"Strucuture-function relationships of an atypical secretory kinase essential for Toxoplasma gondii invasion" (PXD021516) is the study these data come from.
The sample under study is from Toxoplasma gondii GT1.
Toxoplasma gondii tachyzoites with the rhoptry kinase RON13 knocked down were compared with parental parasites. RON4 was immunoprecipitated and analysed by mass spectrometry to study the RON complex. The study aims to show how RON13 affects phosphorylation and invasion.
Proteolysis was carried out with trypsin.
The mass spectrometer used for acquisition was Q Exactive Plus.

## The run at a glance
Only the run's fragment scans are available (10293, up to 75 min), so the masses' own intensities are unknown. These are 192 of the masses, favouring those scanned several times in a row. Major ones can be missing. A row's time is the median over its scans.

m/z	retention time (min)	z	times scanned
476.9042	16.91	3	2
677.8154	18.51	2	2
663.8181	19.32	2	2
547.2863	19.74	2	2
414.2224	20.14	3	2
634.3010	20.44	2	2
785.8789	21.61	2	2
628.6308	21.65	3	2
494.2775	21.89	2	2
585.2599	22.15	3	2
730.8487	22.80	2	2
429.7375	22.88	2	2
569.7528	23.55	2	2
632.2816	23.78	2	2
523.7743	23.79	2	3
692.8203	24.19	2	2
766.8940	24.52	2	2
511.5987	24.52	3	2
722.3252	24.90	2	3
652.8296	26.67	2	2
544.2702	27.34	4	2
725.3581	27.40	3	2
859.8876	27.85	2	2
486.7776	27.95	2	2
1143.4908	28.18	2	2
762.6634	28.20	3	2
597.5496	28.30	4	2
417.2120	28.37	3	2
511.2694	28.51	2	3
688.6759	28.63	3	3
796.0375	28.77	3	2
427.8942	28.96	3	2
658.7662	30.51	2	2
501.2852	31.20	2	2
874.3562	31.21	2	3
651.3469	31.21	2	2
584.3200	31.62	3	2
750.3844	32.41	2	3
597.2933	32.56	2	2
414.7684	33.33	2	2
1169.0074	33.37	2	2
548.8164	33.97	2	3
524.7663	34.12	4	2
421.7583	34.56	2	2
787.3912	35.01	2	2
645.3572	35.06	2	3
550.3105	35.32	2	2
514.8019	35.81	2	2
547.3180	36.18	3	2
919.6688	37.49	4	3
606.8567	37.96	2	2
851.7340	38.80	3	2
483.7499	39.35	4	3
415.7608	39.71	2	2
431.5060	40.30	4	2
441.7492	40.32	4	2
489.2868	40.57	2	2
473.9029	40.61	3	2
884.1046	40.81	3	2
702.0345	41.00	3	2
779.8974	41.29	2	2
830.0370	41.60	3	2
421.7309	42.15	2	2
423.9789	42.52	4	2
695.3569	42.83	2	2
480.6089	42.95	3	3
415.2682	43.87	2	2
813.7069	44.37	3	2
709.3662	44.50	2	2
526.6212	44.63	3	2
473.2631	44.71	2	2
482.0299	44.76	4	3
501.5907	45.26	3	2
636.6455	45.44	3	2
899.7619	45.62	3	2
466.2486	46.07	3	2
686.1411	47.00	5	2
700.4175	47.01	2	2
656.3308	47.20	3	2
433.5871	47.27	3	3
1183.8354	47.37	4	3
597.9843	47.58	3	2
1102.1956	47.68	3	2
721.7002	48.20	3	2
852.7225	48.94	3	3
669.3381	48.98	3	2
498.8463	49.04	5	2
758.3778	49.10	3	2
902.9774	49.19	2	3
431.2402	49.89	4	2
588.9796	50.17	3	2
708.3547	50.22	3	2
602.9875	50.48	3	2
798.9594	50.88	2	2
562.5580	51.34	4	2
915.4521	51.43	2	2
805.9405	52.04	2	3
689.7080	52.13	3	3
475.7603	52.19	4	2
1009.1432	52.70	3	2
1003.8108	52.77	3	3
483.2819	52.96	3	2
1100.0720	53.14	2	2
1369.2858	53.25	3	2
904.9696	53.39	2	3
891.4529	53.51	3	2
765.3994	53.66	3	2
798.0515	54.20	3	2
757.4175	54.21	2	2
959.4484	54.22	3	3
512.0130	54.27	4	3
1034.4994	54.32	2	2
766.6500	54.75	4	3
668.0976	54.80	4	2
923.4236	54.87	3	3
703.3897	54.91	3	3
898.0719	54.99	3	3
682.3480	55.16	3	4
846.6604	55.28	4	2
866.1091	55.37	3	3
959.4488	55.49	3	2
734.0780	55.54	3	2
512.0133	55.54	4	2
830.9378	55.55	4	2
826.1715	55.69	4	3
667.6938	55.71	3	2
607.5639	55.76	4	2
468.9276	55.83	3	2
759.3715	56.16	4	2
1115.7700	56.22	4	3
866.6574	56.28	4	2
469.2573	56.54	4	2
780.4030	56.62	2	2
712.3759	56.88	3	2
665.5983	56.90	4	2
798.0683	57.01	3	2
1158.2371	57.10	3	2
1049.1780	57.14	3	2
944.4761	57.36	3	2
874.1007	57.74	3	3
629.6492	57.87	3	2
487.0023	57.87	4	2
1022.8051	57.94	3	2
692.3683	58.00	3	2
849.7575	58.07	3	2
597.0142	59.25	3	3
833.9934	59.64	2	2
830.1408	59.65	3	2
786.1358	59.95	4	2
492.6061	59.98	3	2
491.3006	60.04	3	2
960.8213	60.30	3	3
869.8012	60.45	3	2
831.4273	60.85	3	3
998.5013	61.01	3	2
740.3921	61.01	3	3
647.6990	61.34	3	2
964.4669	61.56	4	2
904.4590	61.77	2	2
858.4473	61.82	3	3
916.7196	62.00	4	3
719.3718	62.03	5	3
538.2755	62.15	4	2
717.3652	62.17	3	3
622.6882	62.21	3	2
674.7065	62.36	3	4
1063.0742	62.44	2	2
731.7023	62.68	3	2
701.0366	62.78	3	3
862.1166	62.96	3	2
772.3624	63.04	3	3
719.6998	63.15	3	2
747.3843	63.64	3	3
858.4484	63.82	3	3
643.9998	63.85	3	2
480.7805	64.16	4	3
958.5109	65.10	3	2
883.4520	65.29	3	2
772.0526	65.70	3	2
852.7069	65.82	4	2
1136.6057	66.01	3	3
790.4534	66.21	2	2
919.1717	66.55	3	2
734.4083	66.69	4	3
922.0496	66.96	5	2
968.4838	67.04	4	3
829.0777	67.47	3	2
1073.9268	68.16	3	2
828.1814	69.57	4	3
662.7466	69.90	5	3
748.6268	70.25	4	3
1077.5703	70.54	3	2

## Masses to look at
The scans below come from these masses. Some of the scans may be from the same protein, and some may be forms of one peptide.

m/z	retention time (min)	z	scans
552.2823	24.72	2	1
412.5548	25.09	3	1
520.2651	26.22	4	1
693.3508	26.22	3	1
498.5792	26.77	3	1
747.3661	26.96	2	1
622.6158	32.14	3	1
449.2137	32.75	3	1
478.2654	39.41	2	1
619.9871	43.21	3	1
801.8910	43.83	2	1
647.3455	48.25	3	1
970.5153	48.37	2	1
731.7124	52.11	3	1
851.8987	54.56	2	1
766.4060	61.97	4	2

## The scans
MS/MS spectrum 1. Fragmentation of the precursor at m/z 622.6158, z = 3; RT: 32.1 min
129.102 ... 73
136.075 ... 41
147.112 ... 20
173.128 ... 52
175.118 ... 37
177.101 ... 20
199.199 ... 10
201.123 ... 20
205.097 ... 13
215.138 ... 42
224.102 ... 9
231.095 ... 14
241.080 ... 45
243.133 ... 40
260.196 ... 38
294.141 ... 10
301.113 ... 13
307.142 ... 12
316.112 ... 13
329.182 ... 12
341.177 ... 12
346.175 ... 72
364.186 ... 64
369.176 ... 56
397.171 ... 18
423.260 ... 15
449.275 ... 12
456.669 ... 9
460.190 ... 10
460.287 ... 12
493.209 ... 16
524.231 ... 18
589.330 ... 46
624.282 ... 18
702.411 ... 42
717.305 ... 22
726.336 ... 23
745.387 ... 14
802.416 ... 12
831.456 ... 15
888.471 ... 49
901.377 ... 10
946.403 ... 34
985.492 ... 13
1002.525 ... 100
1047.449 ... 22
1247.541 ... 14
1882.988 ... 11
Assignments:
147.112 y1
307.142 y2
493.209 y4
717.305 y6
946.403 y8
1047.449 y9
524.231 y9(2+)
624.282 y11(2+)
726.336 y13(2+)
316.112 b3
129.102 y1-H2O
241.080 b2-H2O
397.171 b4-H2O
231.095 a2
Putative peptide: EEGVGFSLTTQSHGEC[+57.0215]K
Reliability: confident
Protein: Nuclear factor NF7 (TGGT1_248810, S7V0H2)

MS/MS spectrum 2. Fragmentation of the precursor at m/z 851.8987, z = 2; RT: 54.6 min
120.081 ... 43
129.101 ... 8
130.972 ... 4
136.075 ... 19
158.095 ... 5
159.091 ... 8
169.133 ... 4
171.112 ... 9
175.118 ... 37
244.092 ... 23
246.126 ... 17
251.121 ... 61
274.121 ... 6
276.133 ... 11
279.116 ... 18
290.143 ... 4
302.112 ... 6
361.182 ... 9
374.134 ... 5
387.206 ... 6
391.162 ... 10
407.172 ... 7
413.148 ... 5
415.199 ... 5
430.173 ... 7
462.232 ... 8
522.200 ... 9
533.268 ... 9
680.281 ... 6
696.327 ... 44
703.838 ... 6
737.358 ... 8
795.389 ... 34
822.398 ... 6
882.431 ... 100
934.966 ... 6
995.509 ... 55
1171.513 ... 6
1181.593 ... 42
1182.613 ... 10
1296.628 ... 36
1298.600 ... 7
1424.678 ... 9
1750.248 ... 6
Assignments:
175.118 y1
290.143 y2
361.182 y3
462.232 y4
533.268 y5
696.327 y6
795.389 y7
882.431 y8
995.509 y9
1181.593 y10
1296.628 y11
1424.678 y12
279.116 b2
407.172 b3
522.200 b4
158.095 y1-NH3
703.838 y12-H2O(2+)
251.121 a2
244.092 int. QD
276.133 int. FQ
302.112 int. DW
391.162 int. FQD
415.199 int. DWL
430.173 int. QDW
120.081 imm(F)
136.075 imm(Y)
159.091 imm(W)
Putative peptide: MFQDWLSVYATADR
Reliability: confident
Protein: Nuclear factor NF7 (TGGT1_248810, S7V0H2)

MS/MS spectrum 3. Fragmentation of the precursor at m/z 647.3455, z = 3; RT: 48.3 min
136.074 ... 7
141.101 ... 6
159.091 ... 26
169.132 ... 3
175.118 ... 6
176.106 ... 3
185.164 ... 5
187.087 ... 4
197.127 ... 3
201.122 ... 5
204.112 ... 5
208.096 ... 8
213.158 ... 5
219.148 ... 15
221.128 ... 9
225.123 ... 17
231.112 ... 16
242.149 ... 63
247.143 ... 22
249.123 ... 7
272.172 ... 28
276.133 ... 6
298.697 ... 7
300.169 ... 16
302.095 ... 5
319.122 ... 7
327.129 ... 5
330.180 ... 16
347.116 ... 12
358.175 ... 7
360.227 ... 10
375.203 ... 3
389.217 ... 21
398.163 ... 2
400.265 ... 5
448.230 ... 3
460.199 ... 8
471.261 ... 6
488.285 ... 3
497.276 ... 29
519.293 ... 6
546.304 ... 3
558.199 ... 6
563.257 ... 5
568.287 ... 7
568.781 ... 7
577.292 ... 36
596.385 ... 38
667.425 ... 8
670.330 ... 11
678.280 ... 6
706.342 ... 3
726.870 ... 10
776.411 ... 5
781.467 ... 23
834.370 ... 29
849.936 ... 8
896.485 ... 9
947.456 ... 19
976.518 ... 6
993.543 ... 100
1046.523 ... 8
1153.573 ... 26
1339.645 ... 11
Assignments:
175.118 y1
272.172 y2
400.265 y3
596.385 y5
298.697 y5(2+)
667.425 y6
781.467 y7
896.485 y8
993.543 y9
497.276 y9(2+)
1153.573 y10
577.292 y10(2+)
1339.645 y11
670.330 y11(2+)
726.870 y12(2+)
776.411 y13(2+)
849.936 y14(2+)
242.149 b2
389.217 b3
488.285 b4
976.518 y9-NH3
568.287 y10-H2O(2+)
568.781 y10-NH3(2+)
225.123 b2-NH3
471.261 b4-NH3
169.132 int. PV-CO
185.164 int. VL-CO
197.127 int. PV
213.158 int. VL
219.148 int. FV-CO
247.143 int. FV
276.133 int. QF
300.169 int. LW
319.122 int. WC[+57.0215]-CO
327.129 int. PDN
347.116 int. WC[+57.0215]
360.227 int. FVL
375.203 int. QFV
398.163 int. PDNA
460.199 int. LWC[+57.0215]
546.304 int. FVLW
159.091 imm(W)
Putative peptide: IQFVLWC[+57.0215]PDNAPVKPR
Reliability: confident
Protein: Actin depolymerizing factor ADF (TGGT1_220400, A0A125YJR5)

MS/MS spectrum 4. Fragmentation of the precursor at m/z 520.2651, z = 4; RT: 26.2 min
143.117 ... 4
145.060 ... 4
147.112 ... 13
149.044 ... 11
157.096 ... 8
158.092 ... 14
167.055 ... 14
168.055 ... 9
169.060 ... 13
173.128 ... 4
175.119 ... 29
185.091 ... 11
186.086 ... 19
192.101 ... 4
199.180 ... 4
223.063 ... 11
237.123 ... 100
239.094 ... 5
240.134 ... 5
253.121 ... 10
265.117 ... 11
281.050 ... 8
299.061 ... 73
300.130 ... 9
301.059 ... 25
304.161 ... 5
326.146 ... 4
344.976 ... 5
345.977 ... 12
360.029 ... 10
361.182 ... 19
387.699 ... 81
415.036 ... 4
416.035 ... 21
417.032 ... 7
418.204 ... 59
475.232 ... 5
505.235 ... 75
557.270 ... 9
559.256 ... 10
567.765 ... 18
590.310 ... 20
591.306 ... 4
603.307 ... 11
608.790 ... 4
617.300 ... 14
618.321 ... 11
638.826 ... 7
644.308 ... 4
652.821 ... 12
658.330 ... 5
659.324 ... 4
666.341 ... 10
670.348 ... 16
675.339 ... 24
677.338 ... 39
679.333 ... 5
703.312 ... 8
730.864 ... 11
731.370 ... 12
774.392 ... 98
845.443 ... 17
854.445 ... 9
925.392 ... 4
Assignments:
175.119 y1
304.161 y2
361.182 y3
418.204 y4
505.235 y5
253.121 y5(2+)
618.321 y6
675.339 y7
845.443 y9
854.445 y17(2+)
186.086 b2
300.130 b3
567.765 b11(2+)
617.300 b12(2+)
652.821 b13(2+)
730.864 b15(2+)
169.060 b2-NH3
559.256 b11-NH3(2+)
608.790 b12-NH3(2+)
644.308 b13-NH3(2+)
158.092 a2
731.370 b15(2+) iso1
Putative peptide: ANNASQEKGPHVAVGLSGGER
Reliability: confident
Protein: Nuclear factor NF7 (TGGT1_248810, S7V0H2)

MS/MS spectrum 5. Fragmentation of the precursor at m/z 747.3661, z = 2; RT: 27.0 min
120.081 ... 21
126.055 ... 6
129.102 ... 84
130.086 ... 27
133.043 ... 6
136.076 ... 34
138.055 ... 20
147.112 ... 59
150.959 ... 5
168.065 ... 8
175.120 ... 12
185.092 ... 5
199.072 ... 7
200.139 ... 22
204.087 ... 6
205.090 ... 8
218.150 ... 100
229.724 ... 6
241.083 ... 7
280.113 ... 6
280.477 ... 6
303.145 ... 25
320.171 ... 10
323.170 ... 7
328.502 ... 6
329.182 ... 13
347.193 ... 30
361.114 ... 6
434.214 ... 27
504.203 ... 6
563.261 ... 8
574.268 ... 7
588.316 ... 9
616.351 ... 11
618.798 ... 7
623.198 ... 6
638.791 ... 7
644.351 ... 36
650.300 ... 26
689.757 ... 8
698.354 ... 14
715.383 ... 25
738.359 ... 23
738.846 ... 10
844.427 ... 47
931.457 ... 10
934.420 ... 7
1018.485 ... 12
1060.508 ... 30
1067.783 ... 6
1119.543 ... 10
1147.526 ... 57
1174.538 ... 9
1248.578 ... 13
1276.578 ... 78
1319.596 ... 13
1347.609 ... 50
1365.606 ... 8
Assignments:
147.112 y1
218.150 y2
347.193 y3
563.261 y5
650.300 y6
1060.508 y10
1174.538 y11
320.171 b2
434.214 b3
644.351 b5
715.383 b6
844.427 b7
931.457 b8
1018.485 b9
1147.526 b10
574.268 b10(2+)
1276.578 b11
638.791 b11(2+)
1347.609 b12
129.102 y1-H2O
130.086 y1-NH3
200.139 y2-H2O
329.182 y3-H2O
303.145 b2-NH3
698.354 b6-NH3
616.351 a5
1119.543 a10
1248.578 a11
738.359 precursor-H2O(2+)
738.846 precursor-NH3(2+)
136.076 imm(Y)
Putative peptide: YRNPLAESSEEAK
Reliability: confident
Protein: Nuclear factor NF7 (TGGT1_248810, S7V0H2)

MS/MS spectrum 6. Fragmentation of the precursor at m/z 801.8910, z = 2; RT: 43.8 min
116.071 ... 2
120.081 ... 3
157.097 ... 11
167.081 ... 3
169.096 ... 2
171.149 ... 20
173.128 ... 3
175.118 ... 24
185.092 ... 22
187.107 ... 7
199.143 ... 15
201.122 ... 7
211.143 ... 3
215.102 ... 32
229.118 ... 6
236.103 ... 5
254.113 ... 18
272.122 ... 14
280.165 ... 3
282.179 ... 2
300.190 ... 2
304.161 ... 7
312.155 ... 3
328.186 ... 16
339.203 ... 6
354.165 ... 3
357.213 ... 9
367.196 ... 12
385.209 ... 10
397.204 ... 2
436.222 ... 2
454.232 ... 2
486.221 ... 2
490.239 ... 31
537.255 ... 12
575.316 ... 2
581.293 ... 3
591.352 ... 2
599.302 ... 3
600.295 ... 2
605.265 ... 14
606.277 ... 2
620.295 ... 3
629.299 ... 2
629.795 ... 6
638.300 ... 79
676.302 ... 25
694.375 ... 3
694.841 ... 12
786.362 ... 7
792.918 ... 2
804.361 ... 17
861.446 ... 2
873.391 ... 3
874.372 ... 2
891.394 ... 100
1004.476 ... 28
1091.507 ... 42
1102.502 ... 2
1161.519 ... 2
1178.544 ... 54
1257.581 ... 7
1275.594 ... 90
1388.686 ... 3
Assignments:
175.118 y1
304.161 y2
490.239 y3
605.265 y4
676.302 y5
804.361 y6
891.394 y7
1004.476 y8
1091.507 y9
1178.544 y10
1275.594 y11
638.300 y11(2+)
1388.686 y12
694.841 y12(2+)
215.102 b2
328.186 b3
599.302 b6
874.372 y7-NH3
537.255 y9-H2O(2+)
1161.519 y10-NH3
1257.581 y11-H2O
629.299 y11-H2O(2+)
581.293 b6-H2O
694.375 b7-H2O
187.107 a2
300.190 a3
157.097 int. PS-CO
167.081 int. PS-H2O
173.128 int. SI-CO
185.092 int. PS
201.122 int. SI
211.143 int. LP
229.118 int. DL
254.113 int. PSS-H2O
272.122 int. PSS
385.209 int. LPSS
600.295 int. PSSISQ
Putative peptide: VDLPSSISQADWER
Reliability: confident
Protein: Nuclear factor NF7 (TGGT1_248810, S7V0H2)

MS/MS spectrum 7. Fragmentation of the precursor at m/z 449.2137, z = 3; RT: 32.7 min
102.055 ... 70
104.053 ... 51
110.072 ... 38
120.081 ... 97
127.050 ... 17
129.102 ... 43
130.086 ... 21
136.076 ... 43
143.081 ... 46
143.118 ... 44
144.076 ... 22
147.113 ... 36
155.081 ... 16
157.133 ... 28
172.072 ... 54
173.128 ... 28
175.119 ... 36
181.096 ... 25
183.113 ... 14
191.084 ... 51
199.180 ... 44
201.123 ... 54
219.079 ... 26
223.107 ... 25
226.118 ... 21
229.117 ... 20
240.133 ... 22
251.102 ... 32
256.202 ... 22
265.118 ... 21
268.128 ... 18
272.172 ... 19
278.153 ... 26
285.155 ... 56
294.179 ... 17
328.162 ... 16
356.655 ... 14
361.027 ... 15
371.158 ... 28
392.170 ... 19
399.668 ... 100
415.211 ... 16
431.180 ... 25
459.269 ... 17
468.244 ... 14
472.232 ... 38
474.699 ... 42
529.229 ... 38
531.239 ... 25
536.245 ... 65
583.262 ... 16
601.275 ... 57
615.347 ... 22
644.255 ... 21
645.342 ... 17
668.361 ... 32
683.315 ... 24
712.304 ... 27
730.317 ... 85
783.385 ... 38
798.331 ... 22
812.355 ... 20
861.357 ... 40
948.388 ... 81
Assignments:
147.113 y1
278.153 y2
415.211 y3
472.232 y4
601.275 y5
730.317 y6
861.357 y7
431.180 y7(2+)
948.388 y8
474.699 y8(2+)
531.239 y9(2+)
172.072 b2
285.155 b3
129.102 y1-H2O
130.086 y1-NH3
583.262 y5-H2O
712.304 y6-H2O
356.655 y6-H2O(2+)
268.128 b3-NH3
468.244 b5-NH3
144.076 a2
102.055 imm(E)
104.053 imm(M)
110.072 imm(H)
Putative peptide: NGLISMEEGHMK
Reliability: confident
Protein: Nuclear factor NF7 (TGGT1_248810, S7V0H2)

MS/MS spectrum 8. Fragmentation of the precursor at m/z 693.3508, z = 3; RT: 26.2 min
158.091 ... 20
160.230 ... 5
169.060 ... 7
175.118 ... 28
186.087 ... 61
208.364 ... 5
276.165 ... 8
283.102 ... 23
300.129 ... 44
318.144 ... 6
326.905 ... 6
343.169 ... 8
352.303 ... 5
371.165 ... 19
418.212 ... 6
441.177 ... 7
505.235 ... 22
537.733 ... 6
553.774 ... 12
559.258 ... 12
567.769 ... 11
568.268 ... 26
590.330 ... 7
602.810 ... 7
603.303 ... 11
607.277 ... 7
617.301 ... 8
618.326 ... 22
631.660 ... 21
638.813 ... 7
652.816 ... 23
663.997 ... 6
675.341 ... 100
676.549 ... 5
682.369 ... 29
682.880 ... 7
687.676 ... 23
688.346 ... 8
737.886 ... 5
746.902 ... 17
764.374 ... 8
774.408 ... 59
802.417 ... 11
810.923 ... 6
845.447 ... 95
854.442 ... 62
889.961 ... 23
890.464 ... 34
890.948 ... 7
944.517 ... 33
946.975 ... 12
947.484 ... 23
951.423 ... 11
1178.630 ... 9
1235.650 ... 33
Same neutral mass as scan 4, at another charge and at about the same time. Shared peaks include that scan's b13(2+), y1, y4, y5, y6, y7, y9 and y17(2+).
Assignments:
175.118 y1
418.212 y4
505.235 y5
618.326 y6
675.341 y7
774.408 y8
845.447 y9
944.517 y10
1178.630 y12
1235.650 y13
682.369 y14(2+)
746.902 y15(2+)
810.923 y16(2+)
854.442 y17(2+)
889.961 y18(2+)
946.975 y19(2+)
631.660 y19(3+)
186.087 b2
300.129 b3
371.165 b4
567.769 b11(2+)
617.301 b12(2+)
652.816 b13(2+)
343.169 y3-H2O
737.886 y15-H2O(2+)
802.417 y16-NH3(2+)
169.060 b2-NH3
283.102 b3-NH3
441.177 b5-NH3
559.258 b11-NH3(2+)
158.091 a2
687.676 precursor-NH3(3+)
890.464 y18(2+) iso1
947.484 y19(2+) iso1
Putative peptide: ANNASQEKGPHVAVGLSGGER
Reliability: confident
Protein: Nuclear factor NF7 (TGGT1_248810, S7V0H2)

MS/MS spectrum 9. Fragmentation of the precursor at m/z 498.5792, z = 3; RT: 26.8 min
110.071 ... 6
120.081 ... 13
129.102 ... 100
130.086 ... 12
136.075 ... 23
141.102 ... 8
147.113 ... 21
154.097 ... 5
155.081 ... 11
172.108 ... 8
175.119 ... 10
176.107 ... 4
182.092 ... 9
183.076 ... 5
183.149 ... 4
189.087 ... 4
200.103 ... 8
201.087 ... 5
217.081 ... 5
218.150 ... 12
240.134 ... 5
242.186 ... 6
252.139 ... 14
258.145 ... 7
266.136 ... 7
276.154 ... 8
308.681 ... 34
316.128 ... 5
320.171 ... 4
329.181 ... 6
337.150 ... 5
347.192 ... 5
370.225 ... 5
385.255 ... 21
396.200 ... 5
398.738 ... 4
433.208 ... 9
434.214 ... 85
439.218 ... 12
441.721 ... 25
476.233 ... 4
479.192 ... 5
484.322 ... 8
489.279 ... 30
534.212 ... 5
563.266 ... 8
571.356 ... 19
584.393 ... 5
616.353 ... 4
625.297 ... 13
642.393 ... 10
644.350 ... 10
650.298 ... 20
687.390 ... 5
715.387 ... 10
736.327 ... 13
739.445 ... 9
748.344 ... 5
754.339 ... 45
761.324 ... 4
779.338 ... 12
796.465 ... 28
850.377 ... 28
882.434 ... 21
Same neutral mass as scan 5, in a different charge state and at about the same time. The peaks in common include that scan's b3, b5, b6, y1, y2, y3, y5 and y6.
Assignments:
147.113 y1
218.150 y2
347.192 y3
476.233 y4
563.266 y5
650.298 y6
779.338 y7
850.377 y8
320.171 b2
434.214 b3
266.136 b4(2+)
644.350 b5
715.387 b6
129.102 y1-H2O
130.086 y1-NH3
329.181 y3-H2O
761.324 y7-H2O
616.353 a5
687.390 a6
136.075 imm(Y)
Putative peptide: YRNPLAESSEEAK
Reliability: confident
Protein: Nuclear factor NF7 (TGGT1_248810, S7V0H2)

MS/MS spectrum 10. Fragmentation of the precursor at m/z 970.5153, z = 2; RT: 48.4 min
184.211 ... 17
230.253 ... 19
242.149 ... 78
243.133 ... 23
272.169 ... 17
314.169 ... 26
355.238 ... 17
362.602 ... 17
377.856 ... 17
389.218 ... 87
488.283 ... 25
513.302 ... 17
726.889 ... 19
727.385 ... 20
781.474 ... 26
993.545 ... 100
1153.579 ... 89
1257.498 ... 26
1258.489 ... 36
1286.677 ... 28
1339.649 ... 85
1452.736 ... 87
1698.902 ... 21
The same neutral mass as scan 3, at another charge and at about the same time. The peaks in common include that scan's b2, b3, b4, y2, y7, y9, y10 and y11.
Assignments:
272.169 y2
781.474 y7
993.545 y9
1153.579 y10
1339.649 y11
1452.736 y12
1698.902 y14
242.149 b2
389.218 b3
488.283 b4
Putative peptide: IQFVLWC[+57.0215]PDNAPVKPR
Reliability: confident
Protein: Actin depolymerizing factor ADF (TGGT1_220400, A0A125YJR5)

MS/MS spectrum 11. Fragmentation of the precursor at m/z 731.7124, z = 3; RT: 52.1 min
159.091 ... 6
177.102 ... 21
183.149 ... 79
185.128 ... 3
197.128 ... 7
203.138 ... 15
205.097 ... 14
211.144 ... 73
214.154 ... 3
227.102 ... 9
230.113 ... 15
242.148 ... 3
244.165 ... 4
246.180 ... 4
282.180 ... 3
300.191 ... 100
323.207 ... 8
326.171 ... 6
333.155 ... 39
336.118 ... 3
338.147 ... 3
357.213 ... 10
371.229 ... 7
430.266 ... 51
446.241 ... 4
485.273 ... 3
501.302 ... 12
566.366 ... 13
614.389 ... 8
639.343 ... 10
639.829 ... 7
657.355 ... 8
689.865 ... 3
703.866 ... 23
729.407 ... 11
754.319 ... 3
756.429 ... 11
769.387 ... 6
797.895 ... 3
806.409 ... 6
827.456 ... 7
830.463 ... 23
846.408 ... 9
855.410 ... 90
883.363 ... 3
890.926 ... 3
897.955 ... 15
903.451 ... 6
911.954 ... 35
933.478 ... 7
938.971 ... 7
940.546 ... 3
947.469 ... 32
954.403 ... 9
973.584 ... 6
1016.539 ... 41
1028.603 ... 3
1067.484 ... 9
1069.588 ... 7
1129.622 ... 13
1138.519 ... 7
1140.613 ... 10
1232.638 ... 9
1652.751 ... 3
Assignments:
203.138 y2
300.191 y3
371.229 y4
357.213 b3
485.273 b5
657.355 b7
756.429 b8
827.456 b9
940.546 b10
1069.588 b11
1140.613 b12
639.343 b13(2+)
703.866 b14(2+)
769.387 b15(2+)
797.895 b16(2+)
855.410 b17(2+)
911.954 b18(2+)
947.469 b19(2+)
185.128 y2-H2O
282.180 y3-H2O
846.408 b17-H2O(2+)
183.149 int. PL-CO
211.144 int. PL
230.113 int. GAT
242.148 int. AVA
338.147 int. EAH
Putative peptide: KLDGATAVALEAHEMGDLAPLA
Reliability: confident
Protein: Actin depolymerizing factor ADF (TGGT1_220400, A0A125YJR5)

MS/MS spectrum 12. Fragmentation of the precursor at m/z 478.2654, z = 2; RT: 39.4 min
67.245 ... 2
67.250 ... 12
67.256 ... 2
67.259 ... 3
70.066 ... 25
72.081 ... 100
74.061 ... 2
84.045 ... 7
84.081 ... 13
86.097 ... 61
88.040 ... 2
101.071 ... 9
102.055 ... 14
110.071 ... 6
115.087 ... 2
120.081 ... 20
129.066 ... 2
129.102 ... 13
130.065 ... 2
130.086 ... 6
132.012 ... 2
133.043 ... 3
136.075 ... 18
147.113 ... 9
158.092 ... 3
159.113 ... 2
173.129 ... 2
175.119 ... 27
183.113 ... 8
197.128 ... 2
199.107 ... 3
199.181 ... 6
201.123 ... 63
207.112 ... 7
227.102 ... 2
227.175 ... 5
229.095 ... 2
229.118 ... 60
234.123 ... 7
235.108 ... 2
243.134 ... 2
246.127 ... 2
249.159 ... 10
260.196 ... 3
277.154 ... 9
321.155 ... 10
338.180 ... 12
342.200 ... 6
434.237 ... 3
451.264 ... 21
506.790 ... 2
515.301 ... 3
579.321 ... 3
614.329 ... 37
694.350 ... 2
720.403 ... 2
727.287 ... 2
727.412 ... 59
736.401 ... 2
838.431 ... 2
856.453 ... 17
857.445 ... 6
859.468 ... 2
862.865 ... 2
Assignments:
175.119 y1
338.180 y2
451.264 y3
614.329 y4
727.412 y5
856.453 y6
229.118 b2
342.200 b3
158.092 y1-NH3
321.155 y2-NH3
434.237 y3-NH3
201.123 a2
243.134 int. EL
249.159 int. LY-CO
277.154 int. LY
72.081 imm(V)
84.045 imm(E-H2O)
86.097 imm(L/I)
102.055 imm(E)
136.075 imm(Y)
Putative peptide: VELYLYR
Reliability: confident
Protein: Nuclear factor NF7 (TGGT1_248810, S7V0H2)

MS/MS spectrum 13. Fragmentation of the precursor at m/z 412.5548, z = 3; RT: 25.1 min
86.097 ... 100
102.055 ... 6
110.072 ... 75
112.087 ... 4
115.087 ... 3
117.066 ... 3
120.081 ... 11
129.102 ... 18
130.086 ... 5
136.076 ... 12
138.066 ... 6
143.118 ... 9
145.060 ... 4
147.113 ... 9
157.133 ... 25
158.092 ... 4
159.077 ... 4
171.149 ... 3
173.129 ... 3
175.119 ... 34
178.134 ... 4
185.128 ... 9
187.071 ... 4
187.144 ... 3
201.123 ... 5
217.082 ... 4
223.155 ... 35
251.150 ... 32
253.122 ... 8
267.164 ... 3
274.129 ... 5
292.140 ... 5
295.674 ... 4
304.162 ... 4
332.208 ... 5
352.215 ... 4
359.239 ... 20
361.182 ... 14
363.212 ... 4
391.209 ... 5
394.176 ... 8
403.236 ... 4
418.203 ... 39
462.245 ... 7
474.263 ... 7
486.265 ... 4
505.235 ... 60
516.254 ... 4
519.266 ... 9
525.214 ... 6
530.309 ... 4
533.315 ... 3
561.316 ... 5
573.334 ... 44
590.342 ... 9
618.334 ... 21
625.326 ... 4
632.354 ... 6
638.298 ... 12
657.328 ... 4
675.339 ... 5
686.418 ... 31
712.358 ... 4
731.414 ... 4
Against scan 8, this peptide measures about 842.39 Da lighter. Shared peaks include that scan's y1, y4, y5 and y7.
Assignments:
175.119 y1
304.162 y2
361.182 y3
418.203 y4
505.235 y5
253.122 y5(2+)
675.339 y7
292.140 b3
391.209 b4
462.245 b5
561.316 b6
618.334 b7
731.414 b8
158.092 y1-NH3
657.328 y7-H2O
274.129 b3-H2O
363.212 a4
533.315 a6
590.342 a7
117.066 int. SG-CO
145.060 int. SG
159.077 int. GE-CO
173.129 int. LS-CO
187.071 int. GE
201.123 int. LS
86.097 imm(L/I)
102.055 imm(E)
110.072 imm(H)
112.087 imm(R-NH3)
Putative peptide: GPHVAVGLSGGER
Reliability: confident
Protein: Nuclear factor NF7 (TGGT1_248810, S7V0H2)

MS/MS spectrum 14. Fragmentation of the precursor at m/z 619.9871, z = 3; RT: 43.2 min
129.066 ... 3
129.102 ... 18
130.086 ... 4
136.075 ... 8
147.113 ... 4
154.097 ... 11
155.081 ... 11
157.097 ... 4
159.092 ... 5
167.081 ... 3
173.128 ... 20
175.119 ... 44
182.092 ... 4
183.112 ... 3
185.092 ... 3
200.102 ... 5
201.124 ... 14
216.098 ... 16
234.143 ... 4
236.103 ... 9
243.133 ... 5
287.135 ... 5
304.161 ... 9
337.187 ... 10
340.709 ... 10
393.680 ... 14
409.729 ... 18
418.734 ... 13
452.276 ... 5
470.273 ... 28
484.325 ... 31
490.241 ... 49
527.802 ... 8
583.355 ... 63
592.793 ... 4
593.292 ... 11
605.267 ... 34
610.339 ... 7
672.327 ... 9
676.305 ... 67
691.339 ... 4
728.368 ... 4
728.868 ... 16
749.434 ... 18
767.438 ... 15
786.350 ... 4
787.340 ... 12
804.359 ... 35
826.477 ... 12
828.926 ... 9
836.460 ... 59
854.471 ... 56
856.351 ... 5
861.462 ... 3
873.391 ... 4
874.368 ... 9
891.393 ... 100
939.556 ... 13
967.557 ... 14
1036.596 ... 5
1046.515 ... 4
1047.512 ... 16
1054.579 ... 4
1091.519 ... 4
Against scan 6, this peptide measures about 255.17 Da heavier. Shared peaks include that scan's y1, y2, y3, y4, y5, y6, y7 and y9. Shifted by that mass: scan 6's b2 to 470.273 (b4 here), b3 to 583.355 (b5 here), b6 to 854.471 (b8 here).
Assignments:
175.119 y1
304.161 y2
490.241 y3
605.267 y4
676.305 y5
804.359 y6
891.393 y7
1091.519 y9
470.273 b4
583.355 b5
340.709 b6(2+)
767.438 b7
854.471 b8
967.557 b9
1054.579 b10
527.802 b10(2+)
287.135 y2-NH3
786.350 y6-H2O
787.340 y6-NH3
393.680 y6-H2O(2+)
873.391 y7-H2O
874.368 y7-NH3
749.434 b7-H2O
836.460 b8-H2O
418.734 b8-H2O(2+)
826.477 a8
939.556 a9
157.097 int. PS-CO
167.081 int. PS-H2O
173.128 int. SI-CO
183.112 int. SI-H2O
185.092 int. PS
200.102 int. QA
201.124 int. SI
216.098 int. SQ
159.092 imm(W)
Putative peptide: VRVDLPSSISQADWER
Reliability: confident
Protein: Nuclear factor NF7 (TGGT1_248810, S7V0H2)

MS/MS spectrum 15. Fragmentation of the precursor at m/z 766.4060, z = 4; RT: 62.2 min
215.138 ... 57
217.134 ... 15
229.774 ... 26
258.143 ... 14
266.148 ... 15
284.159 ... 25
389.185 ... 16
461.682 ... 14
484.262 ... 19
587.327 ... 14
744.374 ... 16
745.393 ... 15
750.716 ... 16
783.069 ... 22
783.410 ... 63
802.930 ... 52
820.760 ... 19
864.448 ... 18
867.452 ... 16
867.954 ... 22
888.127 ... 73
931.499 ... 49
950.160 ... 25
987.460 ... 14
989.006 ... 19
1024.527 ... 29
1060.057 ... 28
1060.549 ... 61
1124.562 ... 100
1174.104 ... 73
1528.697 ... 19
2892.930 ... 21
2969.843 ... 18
Assignments:
802.930 y14(2+)
867.452 y15(2+)
931.499 y16(2+)
989.006 y17(2+)
1024.527 y18(2+)
1060.057 y19(2+)
1124.562 y20(2+)
1174.104 y21(2+)
783.069 y21(3+)
820.760 y22(3+)
864.448 y23(3+)
888.127 y24(3+)
950.160 y26(3+)
215.138 b2
284.159 b3-H2O
258.143 int. KE
389.185 int. SVAM
867.954 y15(2+) iso1
Putative peptide: LTSVAMLVEAADKEGEVFSGPVYLRPQR
Reliability: fairly confident
Protein: Nuclear factor NF7 (TGGT1_248810, S7V0H2)

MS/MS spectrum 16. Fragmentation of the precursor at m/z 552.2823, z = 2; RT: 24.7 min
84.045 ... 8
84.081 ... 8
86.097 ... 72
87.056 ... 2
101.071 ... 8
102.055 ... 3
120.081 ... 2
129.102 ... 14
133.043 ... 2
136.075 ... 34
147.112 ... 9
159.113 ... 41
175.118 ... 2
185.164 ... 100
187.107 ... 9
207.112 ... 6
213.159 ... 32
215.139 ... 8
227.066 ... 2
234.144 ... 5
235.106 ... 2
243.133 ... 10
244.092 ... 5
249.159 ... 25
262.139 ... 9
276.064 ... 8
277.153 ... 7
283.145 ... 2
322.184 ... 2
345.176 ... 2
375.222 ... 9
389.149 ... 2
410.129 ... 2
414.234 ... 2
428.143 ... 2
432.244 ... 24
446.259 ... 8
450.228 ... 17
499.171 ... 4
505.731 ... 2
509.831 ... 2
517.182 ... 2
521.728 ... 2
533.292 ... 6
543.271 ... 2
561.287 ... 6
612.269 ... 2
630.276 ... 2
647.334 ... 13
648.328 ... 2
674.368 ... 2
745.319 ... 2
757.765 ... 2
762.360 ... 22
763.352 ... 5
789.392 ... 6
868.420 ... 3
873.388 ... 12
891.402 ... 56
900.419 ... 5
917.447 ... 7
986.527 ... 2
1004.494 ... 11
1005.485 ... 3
Assignments:
147.112 y1
234.144 y2
432.244 y4
561.287 y5
674.368 y6
789.392 y7
917.447 y8
187.107 b2
543.271 b5
129.102 y1-H2O
414.234 y4-H2O
900.419 y8-NH3
450.228 y8-H2O(2+)
159.113 a2
84.045 imm(E-H2O)
84.081 imm(K-NH3)
86.097 imm(L/I)
101.071 imm(Q)
102.055 imm(E)
Putative peptide: SVQDLEPTSK
Reliability: confident
Protein: Nuclear factor NF7 (TGGT1_248810, S7V0H2)

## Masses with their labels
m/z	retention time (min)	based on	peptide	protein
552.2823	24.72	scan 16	SVQDLEPTSK	Nuclear factor NF7 (S7V0H2)
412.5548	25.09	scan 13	GPHVAVGLSGGER	Nuclear factor NF7 (S7V0H2)
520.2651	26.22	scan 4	ANNASQEKGPHVAVGLSGGER	Nuclear factor NF7 (S7V0H2)
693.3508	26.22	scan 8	ANNASQEKGPHVAVGLSGGER	Nuclear factor NF7 (S7V0H2)
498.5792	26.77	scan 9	YRNPLAESSEEAK	Nuclear factor NF7 (S7V0H2)
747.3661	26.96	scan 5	YRNPLAESSEEAK	Nuclear factor NF7 (S7V0H2)
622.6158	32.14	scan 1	EEGVGFSLTTQSHGEC[+57.0215]K	Nuclear factor NF7 (S7V0H2)
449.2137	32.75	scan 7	NGLISMEEGHMK	Nuclear factor NF7 (S7V0H2)
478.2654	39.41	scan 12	VELYLYR	Nuclear factor NF7 (S7V0H2)
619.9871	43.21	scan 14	VRVDLPSSISQADWER	Nuclear factor NF7 (S7V0H2)
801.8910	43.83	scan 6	VDLPSSISQADWER	Nuclear factor NF7 (S7V0H2)
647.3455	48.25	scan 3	IQFVLWC[+57.0215]PDNAPVKPR	Actin depolymerizing factor ADF (A0A125YJR5)
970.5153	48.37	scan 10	IQFVLWC[+57.0215]PDNAPVKPR	Actin depolymerizing factor ADF (A0A125YJR5)
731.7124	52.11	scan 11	KLDGATAVALEAHEMGDLAPLA	Actin depolymerizing factor ADF (A0A125YJR5)
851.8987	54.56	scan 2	MFQDWLSVYATADR	Nuclear factor NF7 (S7V0H2)
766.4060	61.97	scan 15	LTSVAMLVEAADKEGEVFSGPVYLRPQR	Nuclear factor NF7 (S7V0H2)

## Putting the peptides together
- Scans 1, 2, 4, 5, 6, 7, 8, 9, 12, 13, 14, 15 and 16: 11 peptides of Nuclear factor NF7 (TGGT1_248810, S7V0H2). These scans cover residues 10-42, 48-61, 83-110, 208-235, 311-323, 337-346 and 409-420 of its 497 residues.
- Scans 3, 10 and 11: 2 peptides of Actin depolymerizing factor ADF (TGGT1_220400, A0A125YJR5). These scans cover residues 69-84 and 97-118 of its 118 residues.